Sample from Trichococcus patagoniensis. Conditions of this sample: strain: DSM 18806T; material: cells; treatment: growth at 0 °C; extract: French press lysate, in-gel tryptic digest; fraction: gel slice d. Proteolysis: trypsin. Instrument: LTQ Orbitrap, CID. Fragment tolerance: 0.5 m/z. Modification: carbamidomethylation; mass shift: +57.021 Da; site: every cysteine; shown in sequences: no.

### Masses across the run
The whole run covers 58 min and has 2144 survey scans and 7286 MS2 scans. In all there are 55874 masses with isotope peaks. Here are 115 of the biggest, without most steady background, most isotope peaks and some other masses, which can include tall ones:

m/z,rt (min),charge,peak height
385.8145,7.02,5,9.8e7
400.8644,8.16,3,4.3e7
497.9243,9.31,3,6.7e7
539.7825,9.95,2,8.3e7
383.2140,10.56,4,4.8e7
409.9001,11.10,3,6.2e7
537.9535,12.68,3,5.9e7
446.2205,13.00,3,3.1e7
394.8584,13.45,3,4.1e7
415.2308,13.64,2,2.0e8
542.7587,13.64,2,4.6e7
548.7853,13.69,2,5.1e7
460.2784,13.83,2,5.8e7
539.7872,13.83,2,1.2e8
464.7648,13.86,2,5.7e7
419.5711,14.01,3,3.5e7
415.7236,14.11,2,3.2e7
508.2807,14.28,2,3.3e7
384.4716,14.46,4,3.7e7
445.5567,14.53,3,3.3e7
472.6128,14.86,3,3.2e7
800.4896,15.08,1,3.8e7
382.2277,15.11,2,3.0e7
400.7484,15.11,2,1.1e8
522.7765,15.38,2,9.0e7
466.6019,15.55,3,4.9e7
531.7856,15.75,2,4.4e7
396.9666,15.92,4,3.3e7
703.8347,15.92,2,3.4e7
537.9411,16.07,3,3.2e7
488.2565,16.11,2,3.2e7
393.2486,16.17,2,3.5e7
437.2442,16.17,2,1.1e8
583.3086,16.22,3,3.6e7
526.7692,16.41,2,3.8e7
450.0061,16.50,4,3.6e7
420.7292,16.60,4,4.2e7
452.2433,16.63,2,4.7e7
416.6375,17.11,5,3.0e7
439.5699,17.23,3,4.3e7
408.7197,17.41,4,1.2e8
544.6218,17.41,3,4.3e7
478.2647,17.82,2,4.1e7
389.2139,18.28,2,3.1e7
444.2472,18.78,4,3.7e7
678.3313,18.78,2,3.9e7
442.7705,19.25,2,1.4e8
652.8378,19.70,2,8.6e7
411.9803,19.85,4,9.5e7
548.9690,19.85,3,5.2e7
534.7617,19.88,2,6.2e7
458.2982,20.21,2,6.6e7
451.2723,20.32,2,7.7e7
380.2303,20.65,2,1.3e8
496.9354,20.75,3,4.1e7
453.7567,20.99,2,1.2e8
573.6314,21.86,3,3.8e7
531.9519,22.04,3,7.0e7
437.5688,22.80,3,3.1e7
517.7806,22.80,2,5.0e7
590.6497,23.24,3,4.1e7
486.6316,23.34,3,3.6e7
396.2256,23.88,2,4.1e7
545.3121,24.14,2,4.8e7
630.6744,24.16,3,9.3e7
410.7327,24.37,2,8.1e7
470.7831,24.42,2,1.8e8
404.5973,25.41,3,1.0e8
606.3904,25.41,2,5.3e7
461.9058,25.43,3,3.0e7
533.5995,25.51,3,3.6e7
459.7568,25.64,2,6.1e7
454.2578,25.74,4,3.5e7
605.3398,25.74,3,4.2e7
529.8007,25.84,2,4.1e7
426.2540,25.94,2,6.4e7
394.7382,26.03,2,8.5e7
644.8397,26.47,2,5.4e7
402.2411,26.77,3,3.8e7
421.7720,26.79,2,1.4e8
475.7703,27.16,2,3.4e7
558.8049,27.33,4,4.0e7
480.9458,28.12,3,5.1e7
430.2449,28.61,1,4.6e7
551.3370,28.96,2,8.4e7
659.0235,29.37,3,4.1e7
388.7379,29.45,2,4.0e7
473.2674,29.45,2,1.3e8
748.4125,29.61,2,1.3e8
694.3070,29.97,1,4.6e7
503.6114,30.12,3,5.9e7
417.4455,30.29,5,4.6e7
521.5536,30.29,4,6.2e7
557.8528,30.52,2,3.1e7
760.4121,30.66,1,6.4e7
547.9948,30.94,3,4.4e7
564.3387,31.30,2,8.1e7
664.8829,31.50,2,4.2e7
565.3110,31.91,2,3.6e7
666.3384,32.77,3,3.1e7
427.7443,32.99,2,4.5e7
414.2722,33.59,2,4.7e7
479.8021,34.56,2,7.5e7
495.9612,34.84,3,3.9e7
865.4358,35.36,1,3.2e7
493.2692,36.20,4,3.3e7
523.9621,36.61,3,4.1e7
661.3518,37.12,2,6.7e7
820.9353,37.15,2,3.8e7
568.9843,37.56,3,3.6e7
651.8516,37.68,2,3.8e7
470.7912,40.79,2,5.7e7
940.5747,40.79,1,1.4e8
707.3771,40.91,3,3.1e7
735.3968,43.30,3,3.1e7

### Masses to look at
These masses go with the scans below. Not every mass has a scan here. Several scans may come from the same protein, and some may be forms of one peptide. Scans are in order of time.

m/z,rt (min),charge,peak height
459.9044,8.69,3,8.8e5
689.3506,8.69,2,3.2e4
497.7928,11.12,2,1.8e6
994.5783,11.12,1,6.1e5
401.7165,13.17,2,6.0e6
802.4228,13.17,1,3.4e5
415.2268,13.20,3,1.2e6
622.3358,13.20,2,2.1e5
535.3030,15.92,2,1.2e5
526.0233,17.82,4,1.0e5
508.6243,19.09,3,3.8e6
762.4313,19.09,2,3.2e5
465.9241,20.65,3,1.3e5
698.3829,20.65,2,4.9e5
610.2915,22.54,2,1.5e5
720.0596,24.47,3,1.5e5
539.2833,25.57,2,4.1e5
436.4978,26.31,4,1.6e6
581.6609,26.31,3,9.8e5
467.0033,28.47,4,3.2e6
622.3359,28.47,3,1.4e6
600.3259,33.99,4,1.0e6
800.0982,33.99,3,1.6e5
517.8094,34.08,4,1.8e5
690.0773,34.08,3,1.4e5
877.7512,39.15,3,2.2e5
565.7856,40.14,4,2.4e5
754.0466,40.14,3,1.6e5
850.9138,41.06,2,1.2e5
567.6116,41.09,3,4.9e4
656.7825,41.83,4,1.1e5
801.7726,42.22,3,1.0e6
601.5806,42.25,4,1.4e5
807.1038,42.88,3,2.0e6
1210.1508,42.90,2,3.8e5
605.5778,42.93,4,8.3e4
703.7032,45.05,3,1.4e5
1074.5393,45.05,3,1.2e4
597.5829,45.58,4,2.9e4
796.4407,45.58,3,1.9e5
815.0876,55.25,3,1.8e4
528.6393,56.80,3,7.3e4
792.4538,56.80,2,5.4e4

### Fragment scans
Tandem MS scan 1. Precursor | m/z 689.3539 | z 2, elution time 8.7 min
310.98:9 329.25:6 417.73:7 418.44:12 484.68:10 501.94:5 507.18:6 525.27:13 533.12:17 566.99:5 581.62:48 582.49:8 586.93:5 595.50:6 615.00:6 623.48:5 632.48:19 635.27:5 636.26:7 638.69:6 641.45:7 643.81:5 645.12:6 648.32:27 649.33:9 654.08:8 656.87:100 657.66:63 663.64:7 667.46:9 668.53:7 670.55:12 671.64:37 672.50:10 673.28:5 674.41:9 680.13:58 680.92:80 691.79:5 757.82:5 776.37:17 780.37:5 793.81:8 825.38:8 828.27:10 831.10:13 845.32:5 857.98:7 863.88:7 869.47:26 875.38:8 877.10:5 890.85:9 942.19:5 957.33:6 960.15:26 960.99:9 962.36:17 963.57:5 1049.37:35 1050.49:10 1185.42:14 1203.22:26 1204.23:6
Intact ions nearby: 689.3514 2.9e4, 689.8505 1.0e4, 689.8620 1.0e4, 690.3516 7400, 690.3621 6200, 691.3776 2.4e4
Suggested sequence: NTLSSVKDDKDR
Estimated probability: 0.99
Other candidates: n/a
Peaks accounted for: {"533.12": "y4", "648.32": "y5", "776.37": "y6", "875.38": "y7", "962.36": "y8", "1049.37": "y9", "525.27": "y9^2", "581.62": "y10^2", "632.48": "y11^2", "329.25": "b3", "845.32": "b8", "960.15": "b9", "1203.22": "b11", "310.98": "b3-H2O", "828.27": "b8-NH3", "942.19": "b9-H2O", "1185.42": "b11-H2O", "680.13": "precursor-H2O^2", "649.33": "y5+i", "960.99": "b9+i", "1050.49": "y9+i", "1204.23": "b11+i"}

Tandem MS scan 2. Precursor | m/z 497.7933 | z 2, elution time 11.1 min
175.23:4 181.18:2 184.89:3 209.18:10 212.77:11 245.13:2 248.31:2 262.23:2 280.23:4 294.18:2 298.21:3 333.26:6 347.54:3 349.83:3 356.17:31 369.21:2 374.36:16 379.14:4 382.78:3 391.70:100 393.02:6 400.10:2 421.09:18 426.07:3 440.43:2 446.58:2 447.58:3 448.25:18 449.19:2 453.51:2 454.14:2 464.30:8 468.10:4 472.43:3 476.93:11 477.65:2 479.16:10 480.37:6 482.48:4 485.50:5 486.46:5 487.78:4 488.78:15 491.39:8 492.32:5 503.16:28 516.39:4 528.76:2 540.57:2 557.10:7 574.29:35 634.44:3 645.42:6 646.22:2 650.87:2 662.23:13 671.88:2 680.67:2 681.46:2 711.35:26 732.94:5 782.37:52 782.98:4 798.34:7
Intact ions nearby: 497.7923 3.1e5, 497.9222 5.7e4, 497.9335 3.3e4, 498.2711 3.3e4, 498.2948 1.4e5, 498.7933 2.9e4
Suggested sequence: VIAHAGIASR
Estimated probability: 0.99
Other candidates: n/a
Peaks accounted for: {"175.23": "y1", "262.23": "y2", "333.26": "y3", "503.16": "y5", "574.29": "y6", "711.35": "y7", "356.17": "y7^2", "782.37": "y8", "391.70": "y8^2", "448.25": "y9^2", "421.09": "b4", "662.23": "b7", "464.30": "a5", "488.78": "precursor-H2O^2"}

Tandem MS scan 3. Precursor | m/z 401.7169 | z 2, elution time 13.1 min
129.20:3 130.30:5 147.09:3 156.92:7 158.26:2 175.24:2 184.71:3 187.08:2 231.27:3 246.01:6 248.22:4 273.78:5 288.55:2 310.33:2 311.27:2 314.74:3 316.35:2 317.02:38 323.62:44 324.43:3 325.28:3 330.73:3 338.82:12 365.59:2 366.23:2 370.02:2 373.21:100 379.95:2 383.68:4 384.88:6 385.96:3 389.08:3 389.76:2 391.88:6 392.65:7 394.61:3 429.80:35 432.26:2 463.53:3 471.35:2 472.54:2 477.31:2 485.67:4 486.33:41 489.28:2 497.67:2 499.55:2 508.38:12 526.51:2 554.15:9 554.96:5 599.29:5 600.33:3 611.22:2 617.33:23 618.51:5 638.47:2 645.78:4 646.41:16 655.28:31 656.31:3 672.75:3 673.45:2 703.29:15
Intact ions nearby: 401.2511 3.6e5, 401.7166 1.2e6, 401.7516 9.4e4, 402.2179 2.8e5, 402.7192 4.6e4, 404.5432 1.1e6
Suggested sequence: VGCIPTR
Estimated probability: 0.98
Other candidates: n/a
Peaks accounted for: {"373.21": "y3", "486.33": "y4", "646.41": "y5", "323.62": "y5^2", "703.29": "y6", "317.02": "b3"}

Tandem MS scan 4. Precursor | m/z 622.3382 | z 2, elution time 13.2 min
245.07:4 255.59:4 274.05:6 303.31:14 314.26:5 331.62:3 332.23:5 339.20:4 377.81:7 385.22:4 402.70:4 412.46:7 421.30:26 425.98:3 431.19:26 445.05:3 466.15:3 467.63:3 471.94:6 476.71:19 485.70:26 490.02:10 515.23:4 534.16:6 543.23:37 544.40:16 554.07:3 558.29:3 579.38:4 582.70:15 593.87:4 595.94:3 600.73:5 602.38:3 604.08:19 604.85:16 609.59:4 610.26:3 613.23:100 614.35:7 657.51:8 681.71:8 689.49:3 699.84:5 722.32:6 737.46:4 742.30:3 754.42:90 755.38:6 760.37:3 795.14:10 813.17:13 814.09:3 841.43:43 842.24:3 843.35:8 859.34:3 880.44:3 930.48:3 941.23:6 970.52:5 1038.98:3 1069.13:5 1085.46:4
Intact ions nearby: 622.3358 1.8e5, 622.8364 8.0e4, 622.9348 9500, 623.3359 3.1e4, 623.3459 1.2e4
Suggested sequence: GTDESPIIKQR
Estimated probability: 0.99
Other candidates: n/a
Peaks accounted for: {"303.31": "y2", "431.19": "y3", "657.51": "y5", "754.42": "y6", "841.43": "y7", "421.30": "y7^2", "970.52": "y8", "485.70": "y8^2", "1085.46": "y9", "543.23": "y9^2", "274.05": "b3", "490.02": "b5", "813.17": "b8", "737.46": "y6-NH3", "476.71": "y8-H2O^2", "795.14": "b8-H2O", "613.23": "precursor-H2O^2", "755.38": "y6+i", "814.09": "b8+i", "842.24": "y7+i"}

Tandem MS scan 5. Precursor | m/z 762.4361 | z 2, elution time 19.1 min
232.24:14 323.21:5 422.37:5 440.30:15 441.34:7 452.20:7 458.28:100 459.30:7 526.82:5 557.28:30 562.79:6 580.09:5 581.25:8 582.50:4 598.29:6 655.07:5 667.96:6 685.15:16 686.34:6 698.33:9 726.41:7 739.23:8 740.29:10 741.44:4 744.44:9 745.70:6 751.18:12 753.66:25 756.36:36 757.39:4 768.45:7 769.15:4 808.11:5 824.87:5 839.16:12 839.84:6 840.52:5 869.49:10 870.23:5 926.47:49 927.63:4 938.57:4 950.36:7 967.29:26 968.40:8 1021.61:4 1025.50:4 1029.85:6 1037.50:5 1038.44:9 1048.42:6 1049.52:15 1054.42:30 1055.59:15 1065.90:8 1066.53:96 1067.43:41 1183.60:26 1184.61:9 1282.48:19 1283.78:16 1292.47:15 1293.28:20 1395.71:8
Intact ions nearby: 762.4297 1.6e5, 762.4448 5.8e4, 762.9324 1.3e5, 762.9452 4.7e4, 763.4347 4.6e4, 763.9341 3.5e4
Suggested sequence: KIVEQGIAQVPEGR
Estimated probability: 0.99
Other candidates: n/a
Peaks accounted for: {"232.24": "y2", "458.28": "y4", "557.28": "y5", "685.15": "y6", "756.36": "y7", "869.49": "y8", "926.47": "y9", "1054.42": "y10", "1183.60": "y11", "1282.48": "y12", "1395.71": "y13", "698.33": "y13^2", "598.29": "b5", "768.45": "b7", "967.29": "b9", "1066.53": "b10", "1292.47": "b12", "440.30": "y4-H2O", "739.23": "y7-NH3", "1037.50": "y10-NH3", "323.21": "b3-H2O", "452.20": "b4-H2O", "581.25": "b5-NH3", "950.36": "b9-NH3", "1048.42": "b10-H2O", "1049.52": "b10-NH3", "753.66": "precursor-H2O^2", "459.30": "y4+i", "686.34": "y6+i", "757.39": "y7+i", "927.63": "y9+i", "968.40": "b9+i", "1055.59": "y10+i", "1067.43": "b10+i", "1184.61": "y11+i"}

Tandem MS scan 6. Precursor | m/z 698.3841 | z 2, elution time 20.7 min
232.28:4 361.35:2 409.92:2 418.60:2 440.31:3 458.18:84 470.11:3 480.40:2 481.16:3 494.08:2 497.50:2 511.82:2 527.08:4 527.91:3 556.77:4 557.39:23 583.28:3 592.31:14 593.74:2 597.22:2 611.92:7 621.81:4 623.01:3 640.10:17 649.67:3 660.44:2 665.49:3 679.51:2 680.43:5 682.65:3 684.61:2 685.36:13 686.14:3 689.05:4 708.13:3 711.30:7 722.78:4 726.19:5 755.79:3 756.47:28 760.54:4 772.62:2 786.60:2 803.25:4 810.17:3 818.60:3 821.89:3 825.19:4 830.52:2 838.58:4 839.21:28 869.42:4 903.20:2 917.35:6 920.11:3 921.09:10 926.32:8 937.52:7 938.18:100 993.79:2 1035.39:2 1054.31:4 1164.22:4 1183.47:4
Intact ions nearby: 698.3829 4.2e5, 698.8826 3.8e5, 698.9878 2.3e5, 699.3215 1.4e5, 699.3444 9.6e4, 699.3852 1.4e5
Relative to scan 5, the neutral mass is about 128.10 Da lighter. Shared peaks include that scan's y4, y5, y6, y7, y8, y9, y10 and y11. Shifted by that mass: that scan's b5 to 470.11 (b4 here), b7 to 640.10 (b6 here), b9 to 839.21 (b8 here), b10 to 938.18 (b9 here).
Suggested sequence: IVEQGIAQVPEGR
Estimated probability: 0.99
Other candidates: n/a
Peaks accounted for: {"458.18": "y4", "557.39": "y5", "685.36": "y6", "756.47": "y7", "869.42": "y8", "926.32": "y9", "1054.31": "y10", "1183.47": "y11", "592.31": "y11^2", "470.11": "b4", "527.08": "b5", "640.10": "b6", "711.30": "b7", "839.21": "b8", "938.18": "b9", "1035.39": "b10"}

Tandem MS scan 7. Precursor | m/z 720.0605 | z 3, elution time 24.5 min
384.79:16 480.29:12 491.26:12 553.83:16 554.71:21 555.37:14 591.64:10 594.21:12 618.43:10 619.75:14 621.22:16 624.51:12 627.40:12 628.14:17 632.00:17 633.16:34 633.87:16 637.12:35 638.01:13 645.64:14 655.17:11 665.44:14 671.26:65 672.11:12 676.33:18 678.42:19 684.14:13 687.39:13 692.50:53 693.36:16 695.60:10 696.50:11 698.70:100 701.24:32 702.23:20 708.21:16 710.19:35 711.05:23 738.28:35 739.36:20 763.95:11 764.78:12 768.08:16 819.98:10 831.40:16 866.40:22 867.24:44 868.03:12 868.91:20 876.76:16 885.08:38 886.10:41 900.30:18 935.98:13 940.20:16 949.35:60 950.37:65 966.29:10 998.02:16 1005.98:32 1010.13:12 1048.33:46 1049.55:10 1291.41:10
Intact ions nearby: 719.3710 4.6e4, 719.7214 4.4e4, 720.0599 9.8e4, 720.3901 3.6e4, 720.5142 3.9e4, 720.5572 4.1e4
Suggested sequence: M(ox)IKLEHVNKYFGAN(deam)HVLK
Estimated probability: 0.85
Other candidates: other, probability 0.15
Peaks accounted for: {"886.10": "y8", "1291.41": "y11", "695.60": "y12^2", "885.08": "y15^2", "949.35": "y16^2", "1005.98": "y17^2", "768.08": "b6", "384.79": "b6^2", "867.24": "b7", "491.26": "b8^2", "555.37": "b9^2", "637.12": "b10^2", "710.19": "b11^2", "900.30": "b15^2", "950.37": "b16^2", "594.21": "y5-NH3", "701.24": "b11-H2O^2", "671.26": "y17^3 or b17^3"}

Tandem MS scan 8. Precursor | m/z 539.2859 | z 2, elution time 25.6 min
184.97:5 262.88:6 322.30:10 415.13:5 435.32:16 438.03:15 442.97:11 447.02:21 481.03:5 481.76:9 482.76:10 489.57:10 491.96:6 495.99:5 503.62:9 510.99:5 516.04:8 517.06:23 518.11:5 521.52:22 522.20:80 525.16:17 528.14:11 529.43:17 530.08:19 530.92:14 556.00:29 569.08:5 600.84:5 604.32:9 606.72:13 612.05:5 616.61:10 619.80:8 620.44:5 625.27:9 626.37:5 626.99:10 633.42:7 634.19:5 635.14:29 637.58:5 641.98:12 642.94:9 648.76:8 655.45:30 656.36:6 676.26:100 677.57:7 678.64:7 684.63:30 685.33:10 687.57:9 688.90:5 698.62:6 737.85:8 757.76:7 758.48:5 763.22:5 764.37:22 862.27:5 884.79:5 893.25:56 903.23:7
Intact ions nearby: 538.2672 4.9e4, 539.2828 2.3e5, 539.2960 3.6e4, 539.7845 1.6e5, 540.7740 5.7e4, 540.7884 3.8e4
Suggested sequence: AIEELSLM(ox)R
Estimated probability: 0.99
Other candidates: n/a
Peaks accounted for: {"435.32": "y3", "522.20": "y4", "635.14": "y5", "764.37": "y6", "893.25": "y7", "447.02": "y7^2", "503.62": "y8^2", "184.97": "b2", "442.97": "b4", "556.00": "b5", "903.23": "b8", "625.27": "b6-H2O", "415.13": "a4", "530.08": "precursor-H2O^2", "626.37": "b6-H2O+i"}

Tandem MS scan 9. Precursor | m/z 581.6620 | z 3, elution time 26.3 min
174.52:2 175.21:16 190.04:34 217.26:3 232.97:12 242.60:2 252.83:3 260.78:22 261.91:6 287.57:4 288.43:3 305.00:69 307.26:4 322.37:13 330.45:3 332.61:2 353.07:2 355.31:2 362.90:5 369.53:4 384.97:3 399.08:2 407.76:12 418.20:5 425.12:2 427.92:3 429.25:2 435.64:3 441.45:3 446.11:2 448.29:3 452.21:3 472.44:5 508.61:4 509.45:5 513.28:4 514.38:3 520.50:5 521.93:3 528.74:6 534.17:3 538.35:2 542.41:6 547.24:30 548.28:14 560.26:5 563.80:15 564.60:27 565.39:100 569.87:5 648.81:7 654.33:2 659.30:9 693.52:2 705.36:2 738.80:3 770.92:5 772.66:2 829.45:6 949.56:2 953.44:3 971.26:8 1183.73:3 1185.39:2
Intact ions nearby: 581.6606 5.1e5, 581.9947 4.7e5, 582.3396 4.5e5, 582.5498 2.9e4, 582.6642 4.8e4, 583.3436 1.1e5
Suggested sequence: SDLNKLENGIVIDGKK
Estimated probability: 0.90
Other candidates: n/a
Peaks accounted for: {"560.26": "y5", "659.30": "y6", "829.45": "y8", "472.44": "y9^2", "770.92": "y14^2", "971.26": "b9", "1183.73": "b11", "429.25": "y4-H2O", "175.21": "a2"}

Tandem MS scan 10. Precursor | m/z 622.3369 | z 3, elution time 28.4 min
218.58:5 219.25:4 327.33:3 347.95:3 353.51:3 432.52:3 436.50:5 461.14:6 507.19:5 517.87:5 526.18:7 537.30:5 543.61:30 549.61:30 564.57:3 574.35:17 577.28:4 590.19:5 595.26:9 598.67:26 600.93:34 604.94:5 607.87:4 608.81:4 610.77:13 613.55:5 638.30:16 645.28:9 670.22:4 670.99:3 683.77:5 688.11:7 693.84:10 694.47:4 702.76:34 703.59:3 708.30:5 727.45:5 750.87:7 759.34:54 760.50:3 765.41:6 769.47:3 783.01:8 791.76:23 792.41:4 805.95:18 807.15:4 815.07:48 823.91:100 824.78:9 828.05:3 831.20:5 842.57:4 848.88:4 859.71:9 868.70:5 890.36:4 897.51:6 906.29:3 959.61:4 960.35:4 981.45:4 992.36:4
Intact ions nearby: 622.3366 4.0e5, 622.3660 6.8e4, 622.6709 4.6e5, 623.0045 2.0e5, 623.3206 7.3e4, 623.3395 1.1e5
Suggested sequence: AFEIEKLKNM(ox)ALANEK
Estimated probability: 0.99
Other candidates: n/a
Peaks accounted for: {"645.28": "y6", "792.41": "y7", "906.29": "y8", "517.87": "y9^2", "638.30": "y11^2", "759.34": "y13^2", "823.91": "y14^2", "549.61": "y14^3", "897.51": "y15^2", "598.67": "y15^3", "347.95": "b3", "590.19": "b5", "959.61": "b8", "537.30": "b9^2", "610.77": "b10^2", "859.71": "b15^2", "815.07": "y14-H2O^2", "574.35": "y5 or y10^2", "693.84": "b12-H2O^2 or y12-H2O^2", "702.76": "y12^2 or b12^2"}

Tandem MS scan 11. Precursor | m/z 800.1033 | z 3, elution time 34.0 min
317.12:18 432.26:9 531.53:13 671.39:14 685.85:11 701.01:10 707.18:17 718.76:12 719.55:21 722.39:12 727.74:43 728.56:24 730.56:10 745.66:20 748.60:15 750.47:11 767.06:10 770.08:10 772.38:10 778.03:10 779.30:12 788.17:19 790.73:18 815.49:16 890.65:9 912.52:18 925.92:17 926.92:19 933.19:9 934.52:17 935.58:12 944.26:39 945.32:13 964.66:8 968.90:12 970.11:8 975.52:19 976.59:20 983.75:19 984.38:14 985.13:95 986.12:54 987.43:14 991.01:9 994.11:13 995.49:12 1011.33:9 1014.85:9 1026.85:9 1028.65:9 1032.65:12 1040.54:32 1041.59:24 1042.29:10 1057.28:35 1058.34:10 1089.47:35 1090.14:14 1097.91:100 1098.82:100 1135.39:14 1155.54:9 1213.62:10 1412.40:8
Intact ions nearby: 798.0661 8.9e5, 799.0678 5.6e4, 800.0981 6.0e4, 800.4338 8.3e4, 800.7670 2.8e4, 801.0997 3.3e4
Suggested sequence: VGCIPTRSDLNKLENGIVIDGK
Estimated probability: 0.99
Other candidates: n/a
Peaks accounted for: {"432.26": "y4", "815.49": "y8", "944.26": "y9", "1057.28": "y10", "707.18": "y13^2", "985.13": "y18^2", "671.39": "b12^2", "727.74": "b13^2", "934.52": "b17^2", "983.75": "b18^2", "1040.54": "b19^2", "1097.91": "b20^2", "718.76": "b13-H2O^2", "767.06": "y21^3 or b7-NH3", "1089.47": "b20-NH3^2 or b20-H2O^2", "945.32": "y9+i", "1058.34": "y10+i"}

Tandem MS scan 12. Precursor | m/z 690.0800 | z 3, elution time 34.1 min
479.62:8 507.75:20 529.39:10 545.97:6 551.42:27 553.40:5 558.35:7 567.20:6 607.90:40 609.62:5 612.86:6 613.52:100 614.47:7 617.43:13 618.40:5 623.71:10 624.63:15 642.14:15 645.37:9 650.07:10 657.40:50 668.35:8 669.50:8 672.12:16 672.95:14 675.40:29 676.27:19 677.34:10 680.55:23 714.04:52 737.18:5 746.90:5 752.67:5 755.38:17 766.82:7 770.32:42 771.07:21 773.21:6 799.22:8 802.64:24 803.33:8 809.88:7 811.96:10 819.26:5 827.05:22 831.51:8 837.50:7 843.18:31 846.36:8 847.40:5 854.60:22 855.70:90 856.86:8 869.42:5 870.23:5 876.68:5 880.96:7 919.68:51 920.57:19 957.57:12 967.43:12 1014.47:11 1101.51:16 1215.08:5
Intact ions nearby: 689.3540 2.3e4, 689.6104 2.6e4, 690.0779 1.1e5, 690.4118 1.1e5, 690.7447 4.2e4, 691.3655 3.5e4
Suggested sequence: TEKGLLIVLSGPSGVGKGTVR
Estimated probability: 0.99
Other candidates: n/a
Peaks accounted for: {"617.43": "y6", "957.57": "y10", "1014.47": "y11", "507.75": "y11^2", "1101.51": "y12", "551.42": "y12^2", "607.90": "y13^2", "657.40": "y14^2", "714.04": "y15^2", "770.32": "y16^2", "827.05": "y17^2", "855.70": "y18^2", "919.68": "y19^2", "613.52": "y19^3", "529.39": "b5", "642.14": "b6", "854.60": "b8", "967.43": "b9", "837.50": "b8-NH3", "755.38": "b7 or y8-H2O", "618.40": "y6+i"}

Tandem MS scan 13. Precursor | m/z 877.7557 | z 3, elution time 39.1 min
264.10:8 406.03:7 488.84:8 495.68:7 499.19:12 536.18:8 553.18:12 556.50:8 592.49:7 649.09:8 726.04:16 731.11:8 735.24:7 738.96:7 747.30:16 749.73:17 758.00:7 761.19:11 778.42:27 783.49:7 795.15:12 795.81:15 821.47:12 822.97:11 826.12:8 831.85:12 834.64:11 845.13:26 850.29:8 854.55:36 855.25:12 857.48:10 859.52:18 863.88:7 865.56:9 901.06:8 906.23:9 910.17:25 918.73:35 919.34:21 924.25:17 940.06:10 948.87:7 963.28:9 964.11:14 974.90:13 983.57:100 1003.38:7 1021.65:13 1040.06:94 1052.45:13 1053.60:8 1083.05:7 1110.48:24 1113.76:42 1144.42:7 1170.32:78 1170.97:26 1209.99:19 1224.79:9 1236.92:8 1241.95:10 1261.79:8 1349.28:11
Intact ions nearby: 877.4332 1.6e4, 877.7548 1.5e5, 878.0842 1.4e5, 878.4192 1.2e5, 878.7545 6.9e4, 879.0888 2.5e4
Suggested sequence: CMNFLEEPTDGKVFIDGTEVTTK
Estimated probability: 0.99
Other candidates: n/a
Peaks accounted for: {"735.24": "y7", "850.29": "y8", "1110.48": "y10", "854.55": "y16^2", "918.73": "y17^2", "983.57": "y18^2", "1040.06": "y19^2", "1113.76": "y20^2", "1170.32": "y21^2", "406.03": "b3", "553.18": "b4", "1021.65": "b8", "948.87": "b16^2", "910.17": "y17-H2O^2", "536.18": "b4-NH3", "778.42": "b6-NH3", "1003.38": "b8-H2O", "826.12": "b14-H2O^2", "940.06": "b16-H2O^2", "264.10": "a2"}

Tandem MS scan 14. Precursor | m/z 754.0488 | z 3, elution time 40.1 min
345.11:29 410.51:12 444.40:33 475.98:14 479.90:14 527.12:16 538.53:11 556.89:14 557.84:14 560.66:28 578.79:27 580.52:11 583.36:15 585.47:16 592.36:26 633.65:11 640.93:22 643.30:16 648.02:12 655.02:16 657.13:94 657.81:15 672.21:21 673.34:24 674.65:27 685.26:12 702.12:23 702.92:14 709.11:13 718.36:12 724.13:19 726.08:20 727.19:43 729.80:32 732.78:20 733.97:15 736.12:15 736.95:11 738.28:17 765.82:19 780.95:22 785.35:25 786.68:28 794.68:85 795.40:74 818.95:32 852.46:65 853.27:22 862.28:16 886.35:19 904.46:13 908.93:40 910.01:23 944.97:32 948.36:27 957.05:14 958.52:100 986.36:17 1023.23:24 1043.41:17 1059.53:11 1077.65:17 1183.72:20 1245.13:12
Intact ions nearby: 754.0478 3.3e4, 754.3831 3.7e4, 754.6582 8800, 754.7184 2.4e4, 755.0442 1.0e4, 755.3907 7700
Suggested sequence: SKKEAEEM(ox)AYEYLDIVGLR
Estimated probability: 0.99
Other candidates: n/a
Peaks accounted for: {"345.11": "y3", "444.40": "y4", "672.21": "y6", "785.35": "y7", "948.36": "y8", "729.80": "y12^2", "1023.23": "y17^2", "673.34": "b6", "592.36": "b10^2", "657.13": "b11^2", "738.28": "b12^2", "852.46": "b14^2", "908.93": "b15^2", "958.52": "b16^2", "1043.41": "b18^2", "527.12": "b5-NH3", "583.36": "b10-H2O^2", "794.68": "b13^2 or y13^2"}

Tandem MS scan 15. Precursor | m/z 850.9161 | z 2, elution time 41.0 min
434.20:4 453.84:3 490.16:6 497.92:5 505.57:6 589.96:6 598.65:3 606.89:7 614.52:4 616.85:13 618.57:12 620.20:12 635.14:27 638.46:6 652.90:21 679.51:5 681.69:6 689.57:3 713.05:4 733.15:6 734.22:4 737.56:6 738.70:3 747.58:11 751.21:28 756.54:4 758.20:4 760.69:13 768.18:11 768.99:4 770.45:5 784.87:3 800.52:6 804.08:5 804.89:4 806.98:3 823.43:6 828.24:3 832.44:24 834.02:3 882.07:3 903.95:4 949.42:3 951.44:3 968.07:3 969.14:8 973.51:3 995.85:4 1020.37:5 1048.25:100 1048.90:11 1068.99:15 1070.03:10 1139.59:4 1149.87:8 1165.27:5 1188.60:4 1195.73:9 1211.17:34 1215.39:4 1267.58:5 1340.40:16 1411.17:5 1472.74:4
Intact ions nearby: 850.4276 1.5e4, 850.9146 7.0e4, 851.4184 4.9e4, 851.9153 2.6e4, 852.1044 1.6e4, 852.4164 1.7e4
Suggested sequence: TSTAEYPFAIDATWK
Estimated probability: 0.99
Other candidates: n/a
Peaks accounted for: {"434.20": "y3", "620.20": "y5", "733.15": "y6", "804.08": "y7", "1048.25": "y9", "1211.17": "y10", "1340.40": "y11", "490.16": "b5", "652.90": "b6", "968.07": "b9", "747.58": "y13-H2O^2", "635.14": "b6-H2O"}

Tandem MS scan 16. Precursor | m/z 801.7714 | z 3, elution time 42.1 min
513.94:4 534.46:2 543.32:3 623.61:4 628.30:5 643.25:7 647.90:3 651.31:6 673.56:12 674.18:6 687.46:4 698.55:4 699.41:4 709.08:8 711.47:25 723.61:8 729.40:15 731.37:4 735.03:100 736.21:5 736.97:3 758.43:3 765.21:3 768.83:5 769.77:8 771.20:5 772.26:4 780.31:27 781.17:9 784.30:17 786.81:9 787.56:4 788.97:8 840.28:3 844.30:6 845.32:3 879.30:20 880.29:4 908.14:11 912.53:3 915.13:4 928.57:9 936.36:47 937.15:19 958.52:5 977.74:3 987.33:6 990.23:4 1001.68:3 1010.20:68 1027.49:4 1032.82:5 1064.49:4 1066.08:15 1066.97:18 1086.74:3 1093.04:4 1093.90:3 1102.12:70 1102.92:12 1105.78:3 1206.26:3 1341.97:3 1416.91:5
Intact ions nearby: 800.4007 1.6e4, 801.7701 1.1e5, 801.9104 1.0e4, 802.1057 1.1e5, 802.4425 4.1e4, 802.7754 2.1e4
Suggested sequence: TVALM(ox)NNNIDTDQIIPKVFLK
Estimated probability: 0.99
Other candidates: n/a
Peaks accounted for: {"731.37": "y6", "844.30": "y7", "709.08": "y12^2", "765.21": "y13^2", "879.30": "y15^2", "936.36": "y16^2", "1010.20": "y17^2", "673.56": "y17^3", "1066.97": "y18^2", "711.47": "y18^3", "1102.12": "y19^2", "735.03": "y19^3", "987.33": "b9", "723.61": "b13^2", "780.31": "b14^2", "845.32": "y7+i"}

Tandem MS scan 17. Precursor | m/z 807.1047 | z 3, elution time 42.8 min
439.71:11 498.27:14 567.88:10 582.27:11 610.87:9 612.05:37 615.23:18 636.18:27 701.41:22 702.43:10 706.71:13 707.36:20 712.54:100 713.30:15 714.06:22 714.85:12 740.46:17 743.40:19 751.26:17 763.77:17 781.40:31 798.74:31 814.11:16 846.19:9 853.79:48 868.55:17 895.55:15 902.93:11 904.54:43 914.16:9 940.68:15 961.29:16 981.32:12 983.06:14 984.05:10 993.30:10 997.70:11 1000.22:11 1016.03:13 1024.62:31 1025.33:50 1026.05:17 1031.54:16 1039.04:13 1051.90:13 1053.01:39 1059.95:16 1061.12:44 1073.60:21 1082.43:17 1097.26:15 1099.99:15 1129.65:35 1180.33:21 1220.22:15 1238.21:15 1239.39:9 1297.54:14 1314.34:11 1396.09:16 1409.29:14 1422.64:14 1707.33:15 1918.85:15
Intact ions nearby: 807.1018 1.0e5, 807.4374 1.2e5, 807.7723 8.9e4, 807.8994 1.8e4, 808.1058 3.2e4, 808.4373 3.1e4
Suggested sequence: DALAQLPADETIQIDLPNQVVR
Estimated probability: 0.90
Other candidates: n/a
Peaks accounted for: {"615.23": "y5", "712.54": "y6", "940.68": "y8", "904.54": "y16^2", "961.29": "y17^2", "1025.33": "y18^2", "612.05": "b6", "895.55": "b9", "740.46": "b14^2", "902.93": "b17^2", "1918.85": "b18", "1073.60": "b20^2", "610.87": "b12-H2O^2"}

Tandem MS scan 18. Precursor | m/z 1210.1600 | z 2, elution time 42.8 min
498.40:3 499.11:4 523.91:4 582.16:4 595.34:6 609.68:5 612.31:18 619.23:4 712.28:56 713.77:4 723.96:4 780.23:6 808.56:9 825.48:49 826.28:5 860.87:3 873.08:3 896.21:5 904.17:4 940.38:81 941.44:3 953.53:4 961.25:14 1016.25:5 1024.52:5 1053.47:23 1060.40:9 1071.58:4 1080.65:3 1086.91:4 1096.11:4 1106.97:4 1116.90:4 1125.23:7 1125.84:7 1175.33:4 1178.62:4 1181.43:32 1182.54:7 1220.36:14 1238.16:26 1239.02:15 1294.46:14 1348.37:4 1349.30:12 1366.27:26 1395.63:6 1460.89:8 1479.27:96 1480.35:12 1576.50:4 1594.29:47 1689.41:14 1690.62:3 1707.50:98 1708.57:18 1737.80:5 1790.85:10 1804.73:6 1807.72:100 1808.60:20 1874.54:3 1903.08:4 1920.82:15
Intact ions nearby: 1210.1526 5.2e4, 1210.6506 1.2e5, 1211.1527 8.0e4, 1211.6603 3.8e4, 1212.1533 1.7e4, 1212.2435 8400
Same neutral mass as scan 17, in a different charge state and at about the same time. Recurring here: scan 17's b6, y6, y8, y16^2 and y17^2.
Suggested sequence: DALAQLPADETIQIDLPNQVVR
Estimated probability: 0.99
Other candidates: n/a
Peaks accounted for: {"712.28": "y6", "825.48": "y7", "940.38": "y8", "1053.47": "y9", "1181.43": "y10", "1294.46": "y11", "1395.63": "y12", "1807.72": "y16", "904.17": "y16^2", "1920.82": "y17", "961.25": "y17^2", "1060.40": "y19^2", "1116.90": "y20^2", "499.11": "b5", "612.31": "b6", "780.23": "b8", "1125.23": "b11", "1238.16": "b12", "1366.27": "b13", "1707.50": "b16", "1804.73": "b17", "1790.85": "y16-NH3", "1220.36": "b12-H2O", "1348.37": "b13-H2O", "1349.30": "b13-NH3", "1576.50": "b15-H2O", "826.28": "y7+i", "941.44": "y8+i", "1182.54": "y10+i", "1239.02": "b12+i", "1708.57": "b16+i", "1808.60": "y16+i"}

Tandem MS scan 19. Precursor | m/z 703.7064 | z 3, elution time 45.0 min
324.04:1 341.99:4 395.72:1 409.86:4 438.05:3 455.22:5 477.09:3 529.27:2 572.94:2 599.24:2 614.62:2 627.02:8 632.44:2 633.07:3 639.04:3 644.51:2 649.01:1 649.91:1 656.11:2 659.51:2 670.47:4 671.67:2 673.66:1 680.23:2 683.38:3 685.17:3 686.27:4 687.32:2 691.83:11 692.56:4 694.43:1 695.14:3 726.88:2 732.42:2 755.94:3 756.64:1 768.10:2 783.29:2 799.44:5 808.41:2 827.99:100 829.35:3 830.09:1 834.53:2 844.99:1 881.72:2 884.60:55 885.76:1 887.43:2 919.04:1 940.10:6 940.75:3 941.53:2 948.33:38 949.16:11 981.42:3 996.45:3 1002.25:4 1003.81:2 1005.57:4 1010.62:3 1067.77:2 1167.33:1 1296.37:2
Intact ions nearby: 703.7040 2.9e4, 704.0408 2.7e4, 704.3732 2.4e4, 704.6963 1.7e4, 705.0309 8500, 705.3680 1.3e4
Suggested sequence: VNQIGSLTETFEAIEMAKK
Estimated probability: 0.99
Other candidates: n/a
Peaks accounted for: {"477.09": "y4", "755.94": "y13^2", "799.44": "y14^2", "827.99": "y15^2", "884.60": "y16^2", "948.33": "y17^2", "1005.57": "y18^2", "341.99": "b3", "455.22": "b4", "599.24": "b6", "627.02": "y17-H2O^3 or y17-NH3^3"}

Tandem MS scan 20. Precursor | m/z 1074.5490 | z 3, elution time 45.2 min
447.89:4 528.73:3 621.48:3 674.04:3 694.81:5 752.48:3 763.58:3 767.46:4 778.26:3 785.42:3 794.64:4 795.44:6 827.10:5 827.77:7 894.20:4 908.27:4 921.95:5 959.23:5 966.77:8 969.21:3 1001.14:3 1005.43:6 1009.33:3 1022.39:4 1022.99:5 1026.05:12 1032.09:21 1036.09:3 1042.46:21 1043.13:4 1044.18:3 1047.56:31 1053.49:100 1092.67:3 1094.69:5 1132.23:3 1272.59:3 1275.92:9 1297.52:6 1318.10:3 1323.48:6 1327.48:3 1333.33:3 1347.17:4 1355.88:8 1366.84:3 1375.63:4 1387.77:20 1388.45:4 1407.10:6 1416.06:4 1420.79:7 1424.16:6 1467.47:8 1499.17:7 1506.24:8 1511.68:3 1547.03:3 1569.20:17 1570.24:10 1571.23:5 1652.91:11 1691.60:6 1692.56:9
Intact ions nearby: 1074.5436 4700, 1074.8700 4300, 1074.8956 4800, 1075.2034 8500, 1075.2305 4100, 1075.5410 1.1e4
Suggested sequence: HSSAM(ox)VFQQFNLYPHM(diox)TVLGNLIIGPMK
Estimated probability: 0.25
Other candidates: HSSAM(ox)VFQQFNLYPHMTVLGNLIIGPM(diox)K, probability 0.10; other, probability 0.65
Same sequence; the site is what is uncertain.
Peaks accounted for (best match): {"1652.91": "y15", "827.10": "y15^2", "785.42": "b13^2", "1424.16": "b25^2"}

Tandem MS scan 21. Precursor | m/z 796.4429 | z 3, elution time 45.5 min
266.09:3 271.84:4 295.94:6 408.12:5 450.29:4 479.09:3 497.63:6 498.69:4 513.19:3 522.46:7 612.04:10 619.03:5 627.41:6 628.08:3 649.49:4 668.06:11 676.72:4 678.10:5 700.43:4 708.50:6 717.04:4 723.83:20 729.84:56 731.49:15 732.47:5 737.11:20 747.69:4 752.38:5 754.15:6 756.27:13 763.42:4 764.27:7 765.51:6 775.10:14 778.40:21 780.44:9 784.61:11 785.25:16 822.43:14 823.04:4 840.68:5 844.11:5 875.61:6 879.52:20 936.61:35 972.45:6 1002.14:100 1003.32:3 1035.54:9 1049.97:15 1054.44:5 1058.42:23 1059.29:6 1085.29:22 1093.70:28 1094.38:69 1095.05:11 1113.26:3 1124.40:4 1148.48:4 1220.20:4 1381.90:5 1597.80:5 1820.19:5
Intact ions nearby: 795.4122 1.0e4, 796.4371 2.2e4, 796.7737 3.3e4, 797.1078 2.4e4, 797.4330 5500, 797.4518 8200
Compared with scan 16, this peptide measures about 15.99 Da lighter. Recurring here: that scan's y6, y15^2 and y16^2. Moved by the same mass, divided by the ion's charge: that scan's y17^2 to 1002.14, y19^2 to 1094.38, y19^3 to 729.84.
Suggested sequence: TVALMNNNIDTDQIIPKVFLK
Estimated probability: 0.99
Other candidates: n/a
Peaks accounted for: {"731.49": "y6", "822.43": "y14^2", "879.52": "y15^2", "936.61": "y16^2", "1002.14": "y17^2", "1058.42": "y18^2", "1094.38": "y19^2", "729.84": "y19^3", "1085.29": "y19-H2O^2", "723.83": "y19-H2O^3", "763.42": "b14-H2O^2", "1049.97": "y18-H2O^2 or y18-NH3^2", "732.47": "y6+i"}

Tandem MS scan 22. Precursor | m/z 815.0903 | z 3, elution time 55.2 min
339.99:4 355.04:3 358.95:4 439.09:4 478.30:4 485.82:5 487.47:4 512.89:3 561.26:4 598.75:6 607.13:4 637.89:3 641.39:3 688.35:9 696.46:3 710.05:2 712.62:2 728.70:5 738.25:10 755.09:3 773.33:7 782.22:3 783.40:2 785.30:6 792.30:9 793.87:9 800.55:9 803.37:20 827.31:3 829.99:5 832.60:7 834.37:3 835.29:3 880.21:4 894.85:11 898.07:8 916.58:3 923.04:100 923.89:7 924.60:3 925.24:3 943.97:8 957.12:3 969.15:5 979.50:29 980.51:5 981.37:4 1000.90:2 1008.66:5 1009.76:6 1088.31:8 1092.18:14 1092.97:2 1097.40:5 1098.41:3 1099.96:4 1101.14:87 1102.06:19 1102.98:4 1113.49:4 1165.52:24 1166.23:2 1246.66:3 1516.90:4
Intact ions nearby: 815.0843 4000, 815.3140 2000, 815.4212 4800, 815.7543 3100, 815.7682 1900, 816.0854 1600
Suggested sequence: IEDQLGELAVYDGLKS(fo)FYNLK
Estimated probability: 0.90
Other candidates: n/a
Peaks accounted for: {"1097.40": "y9", "688.35": "y11^2", "738.25": "y12^2", "773.33": "y13^2", "894.85": "y15^2", "923.04": "y16^2", "979.50": "y17^2", "1101.14": "y19^2", "1165.52": "y20^2", "485.82": "b4", "898.07": "b8", "969.15": "b9", "1098.41": "y9+i"}

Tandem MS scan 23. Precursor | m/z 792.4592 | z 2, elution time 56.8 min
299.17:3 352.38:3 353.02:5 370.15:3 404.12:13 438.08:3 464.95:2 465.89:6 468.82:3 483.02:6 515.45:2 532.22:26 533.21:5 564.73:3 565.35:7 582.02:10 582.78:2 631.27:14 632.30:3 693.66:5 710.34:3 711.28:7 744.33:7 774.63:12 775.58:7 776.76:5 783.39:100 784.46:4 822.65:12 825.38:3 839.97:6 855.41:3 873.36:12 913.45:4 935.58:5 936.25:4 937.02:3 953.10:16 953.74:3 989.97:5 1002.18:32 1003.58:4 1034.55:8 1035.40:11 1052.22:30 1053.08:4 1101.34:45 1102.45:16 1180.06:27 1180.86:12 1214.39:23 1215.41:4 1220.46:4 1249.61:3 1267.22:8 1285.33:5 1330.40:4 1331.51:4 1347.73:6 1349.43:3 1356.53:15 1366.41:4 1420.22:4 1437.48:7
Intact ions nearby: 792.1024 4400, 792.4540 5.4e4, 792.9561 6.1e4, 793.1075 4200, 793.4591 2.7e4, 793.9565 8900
Suggested sequence: QVAAIVEEIVQSVAK
Estimated probability: 0.99
Other candidates: n/a
Peaks accounted for: {"404.12": "y4", "532.22": "y5", "631.27": "y6", "744.33": "y7", "873.36": "y8", "1002.18": "y9", "1101.34": "y10", "1214.39": "y11", "1356.53": "y13", "370.15": "b4", "483.02": "b5", "582.02": "b6", "711.28": "b7", "953.10": "b9", "1052.22": "b10", "1366.41": "b13", "353.02": "b4-NH3", "464.95": "b5-H2O", "465.89": "b5-NH3", "936.25": "b9-NH3", "1035.40": "b10-NH3", "1349.43": "b13-NH3", "783.39": "precursor-H2O^2", "533.21": "y5+i", "632.30": "y6+i", "1053.08": "b10+i", "1102.45": "y10+i", "1215.41": "y11+i"}

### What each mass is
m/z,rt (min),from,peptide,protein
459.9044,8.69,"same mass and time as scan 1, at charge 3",NTLSSVKDDKDR,Pseudouridine synthase (A0A2T5ILJ4)
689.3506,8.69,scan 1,NTLSSVKDDKDR,Pseudouridine synthase (A0A2T5ILJ4)
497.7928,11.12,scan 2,VIAHAGIASR,Pseudouridine synthase (A0A2T5ILJ4)
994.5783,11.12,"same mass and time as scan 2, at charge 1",VIAHAGIASR,Pseudouridine synthase (A0A2T5ILJ4)
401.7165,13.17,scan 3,VGCIPTR,Pseudouridine synthase (A0A2T5ILJ4)
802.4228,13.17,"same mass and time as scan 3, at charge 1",VGCIPTR,Pseudouridine synthase (A0A2T5ILJ4)
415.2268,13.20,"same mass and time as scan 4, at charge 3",GTDESPIIKQR,gmk
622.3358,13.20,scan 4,GTDESPIIKQR,gmk
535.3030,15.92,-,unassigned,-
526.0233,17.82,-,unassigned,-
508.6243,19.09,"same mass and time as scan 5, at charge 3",KIVEQGIAQVPEGR,Amino acid/amide ABC transporter ATP-binding protein 2 (HAAT family) (A0A2T5IMB4)
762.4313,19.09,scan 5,KIVEQGIAQVPEGR,Amino acid/amide ABC transporter ATP-binding protein 2 (HAAT family) (A0A2T5IMB4)
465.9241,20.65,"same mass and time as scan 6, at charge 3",IVEQGIAQVPEGR,Amino acid/amide ABC transporter ATP-binding protein 2 (HAAT family) (A0A2T5IMB4)
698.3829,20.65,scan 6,IVEQGIAQVPEGR,Amino acid/amide ABC transporter ATP-binding protein 2 (HAAT family) (A0A2T5IMB4)
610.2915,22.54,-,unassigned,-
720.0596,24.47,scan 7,M(ox)IKLEHVNKYFGAN(deam)HVLK,Putative glutamine transport system ATP-binding protein (A0A2T5IHM0)
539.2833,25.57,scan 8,AIEELSLM(ox)R,gmk
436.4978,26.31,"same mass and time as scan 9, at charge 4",SDLNKLENGIVIDGKK,Pseudouridine synthase (A0A2T5ILJ4)
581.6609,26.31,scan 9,SDLNKLENGIVIDGKK,Pseudouridine synthase (A0A2T5ILJ4)
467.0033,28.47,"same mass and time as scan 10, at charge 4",AFEIEKLKNM(ox)ALANEK,Pseudouridine synthase (A0A2T5ILJ4)
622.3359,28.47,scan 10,AFEIEKLKNM(ox)ALANEK,Pseudouridine synthase (A0A2T5ILJ4)
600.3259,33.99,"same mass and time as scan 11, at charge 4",VGCIPTRSDLNKLENGIVIDGK,Pseudouridine synthase (A0A2T5ILJ4)
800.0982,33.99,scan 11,VGCIPTRSDLNKLENGIVIDGK,Pseudouridine synthase (A0A2T5ILJ4)
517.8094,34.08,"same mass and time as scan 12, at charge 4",TEKGLLIVLSGPSGVGKGTVR,gmk
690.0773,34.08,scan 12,TEKGLLIVLSGPSGVGKGTVR,gmk
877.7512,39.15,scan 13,CMNFLEEPTDGKVFIDGTEVTTK,Putative glutamine transport system ATP-binding protein (A0A2T5IHM0)
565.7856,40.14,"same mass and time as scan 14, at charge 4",SKKEAEEM(ox)AYEYLDIVGLR,Putative glutamine transport system ATP-binding protein (A0A2T5IHM0)
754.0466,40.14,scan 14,SKKEAEEM(ox)AYEYLDIVGLR,Putative glutamine transport system ATP-binding protein (A0A2T5IHM0)
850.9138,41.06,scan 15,TSTAEYPFAIDATWK,leuD
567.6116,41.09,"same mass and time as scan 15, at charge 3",TSTAEYPFAIDATWK,leuD
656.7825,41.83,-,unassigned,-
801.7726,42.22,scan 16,TVALM(ox)NNNIDTDQIIPKVFLK,leuD
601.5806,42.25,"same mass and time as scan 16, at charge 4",TVALM(ox)NNNIDTDQIIPKVFLK,leuD
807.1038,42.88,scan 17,DALAQLPADETIQIDLPNQVVR,leuD
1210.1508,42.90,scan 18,DALAQLPADETIQIDLPNQVVR,leuD
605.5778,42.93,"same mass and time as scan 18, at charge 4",DALAQLPADETIQIDLPNQVVR,leuD
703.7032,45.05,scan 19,VNQIGSLTETFEAIEMAKK,eno
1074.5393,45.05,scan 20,HSSAM(ox)VFQQFNLYPHM(diox)TVLGNLIIGPMK (only a guess),"Putative glutamine transport system ATP-binding protein (A0A2T5IHM0), if the peptide is right"
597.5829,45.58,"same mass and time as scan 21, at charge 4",TVALMNNNIDTDQIIPKVFLK,leuD
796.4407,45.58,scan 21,TVALMNNNIDTDQIIPKVFLK,leuD
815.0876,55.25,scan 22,IEDQLGELAVYDGLKS(fo)FYNLK,eno
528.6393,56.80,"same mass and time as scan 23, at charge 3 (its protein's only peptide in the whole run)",QVAAIVEEIVQSVAK,rsfS (rests on one peptide)
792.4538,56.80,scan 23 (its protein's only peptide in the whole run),QVAAIVEEIVQSVAK,rsfS (rests on one peptide)

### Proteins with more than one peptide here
- Scans 1, 2, 3, 9, 10 and 11: 6 peptides of Pseudouridine synthase (C8U37_10762, A0A2T5ILJ4). These scans cover residues 7-16, 70-81, 135-157 and 226-241 of its 245 residues.
- Scans 4, 8 and 12: 3 peptides of Guanylate kinase (gmk, A0A2T5IRI4). These scans cover residues 2-22, 139-149 and 153-161 of its 203 residues.
- Scans 5 and 6: 2 peptides of Amino acid/amide ABC transporter ATP-binding protein 2 (HAAT family) (C8U37_106105, A0A2T5IMB4). These scans cover residues 72-85 of its 234 residues.
- Scans 7, 13 and 14: 3 peptides of Putative glutamine transport system ATP-binding protein (C8U37_11424, A0A2T5IHM0). These scans cover residues 1-18, 46-68 and 108-126 of its 240 residues. Scan 20 may belong here too.
- Scans 15, 16, 17, 18 and 21: 3 peptides of 3-isopropylmalate dehydratase small subunit (leuD, A0A2T5IAV1). These scans cover residues 11-31 and 127-163 of its 195 residues.
- Scans 19 and 22: 2 peptides of Enolase (eno, A0A2T5IN80). These scans cover residues 341-359 and 410-430 of its 432 residues.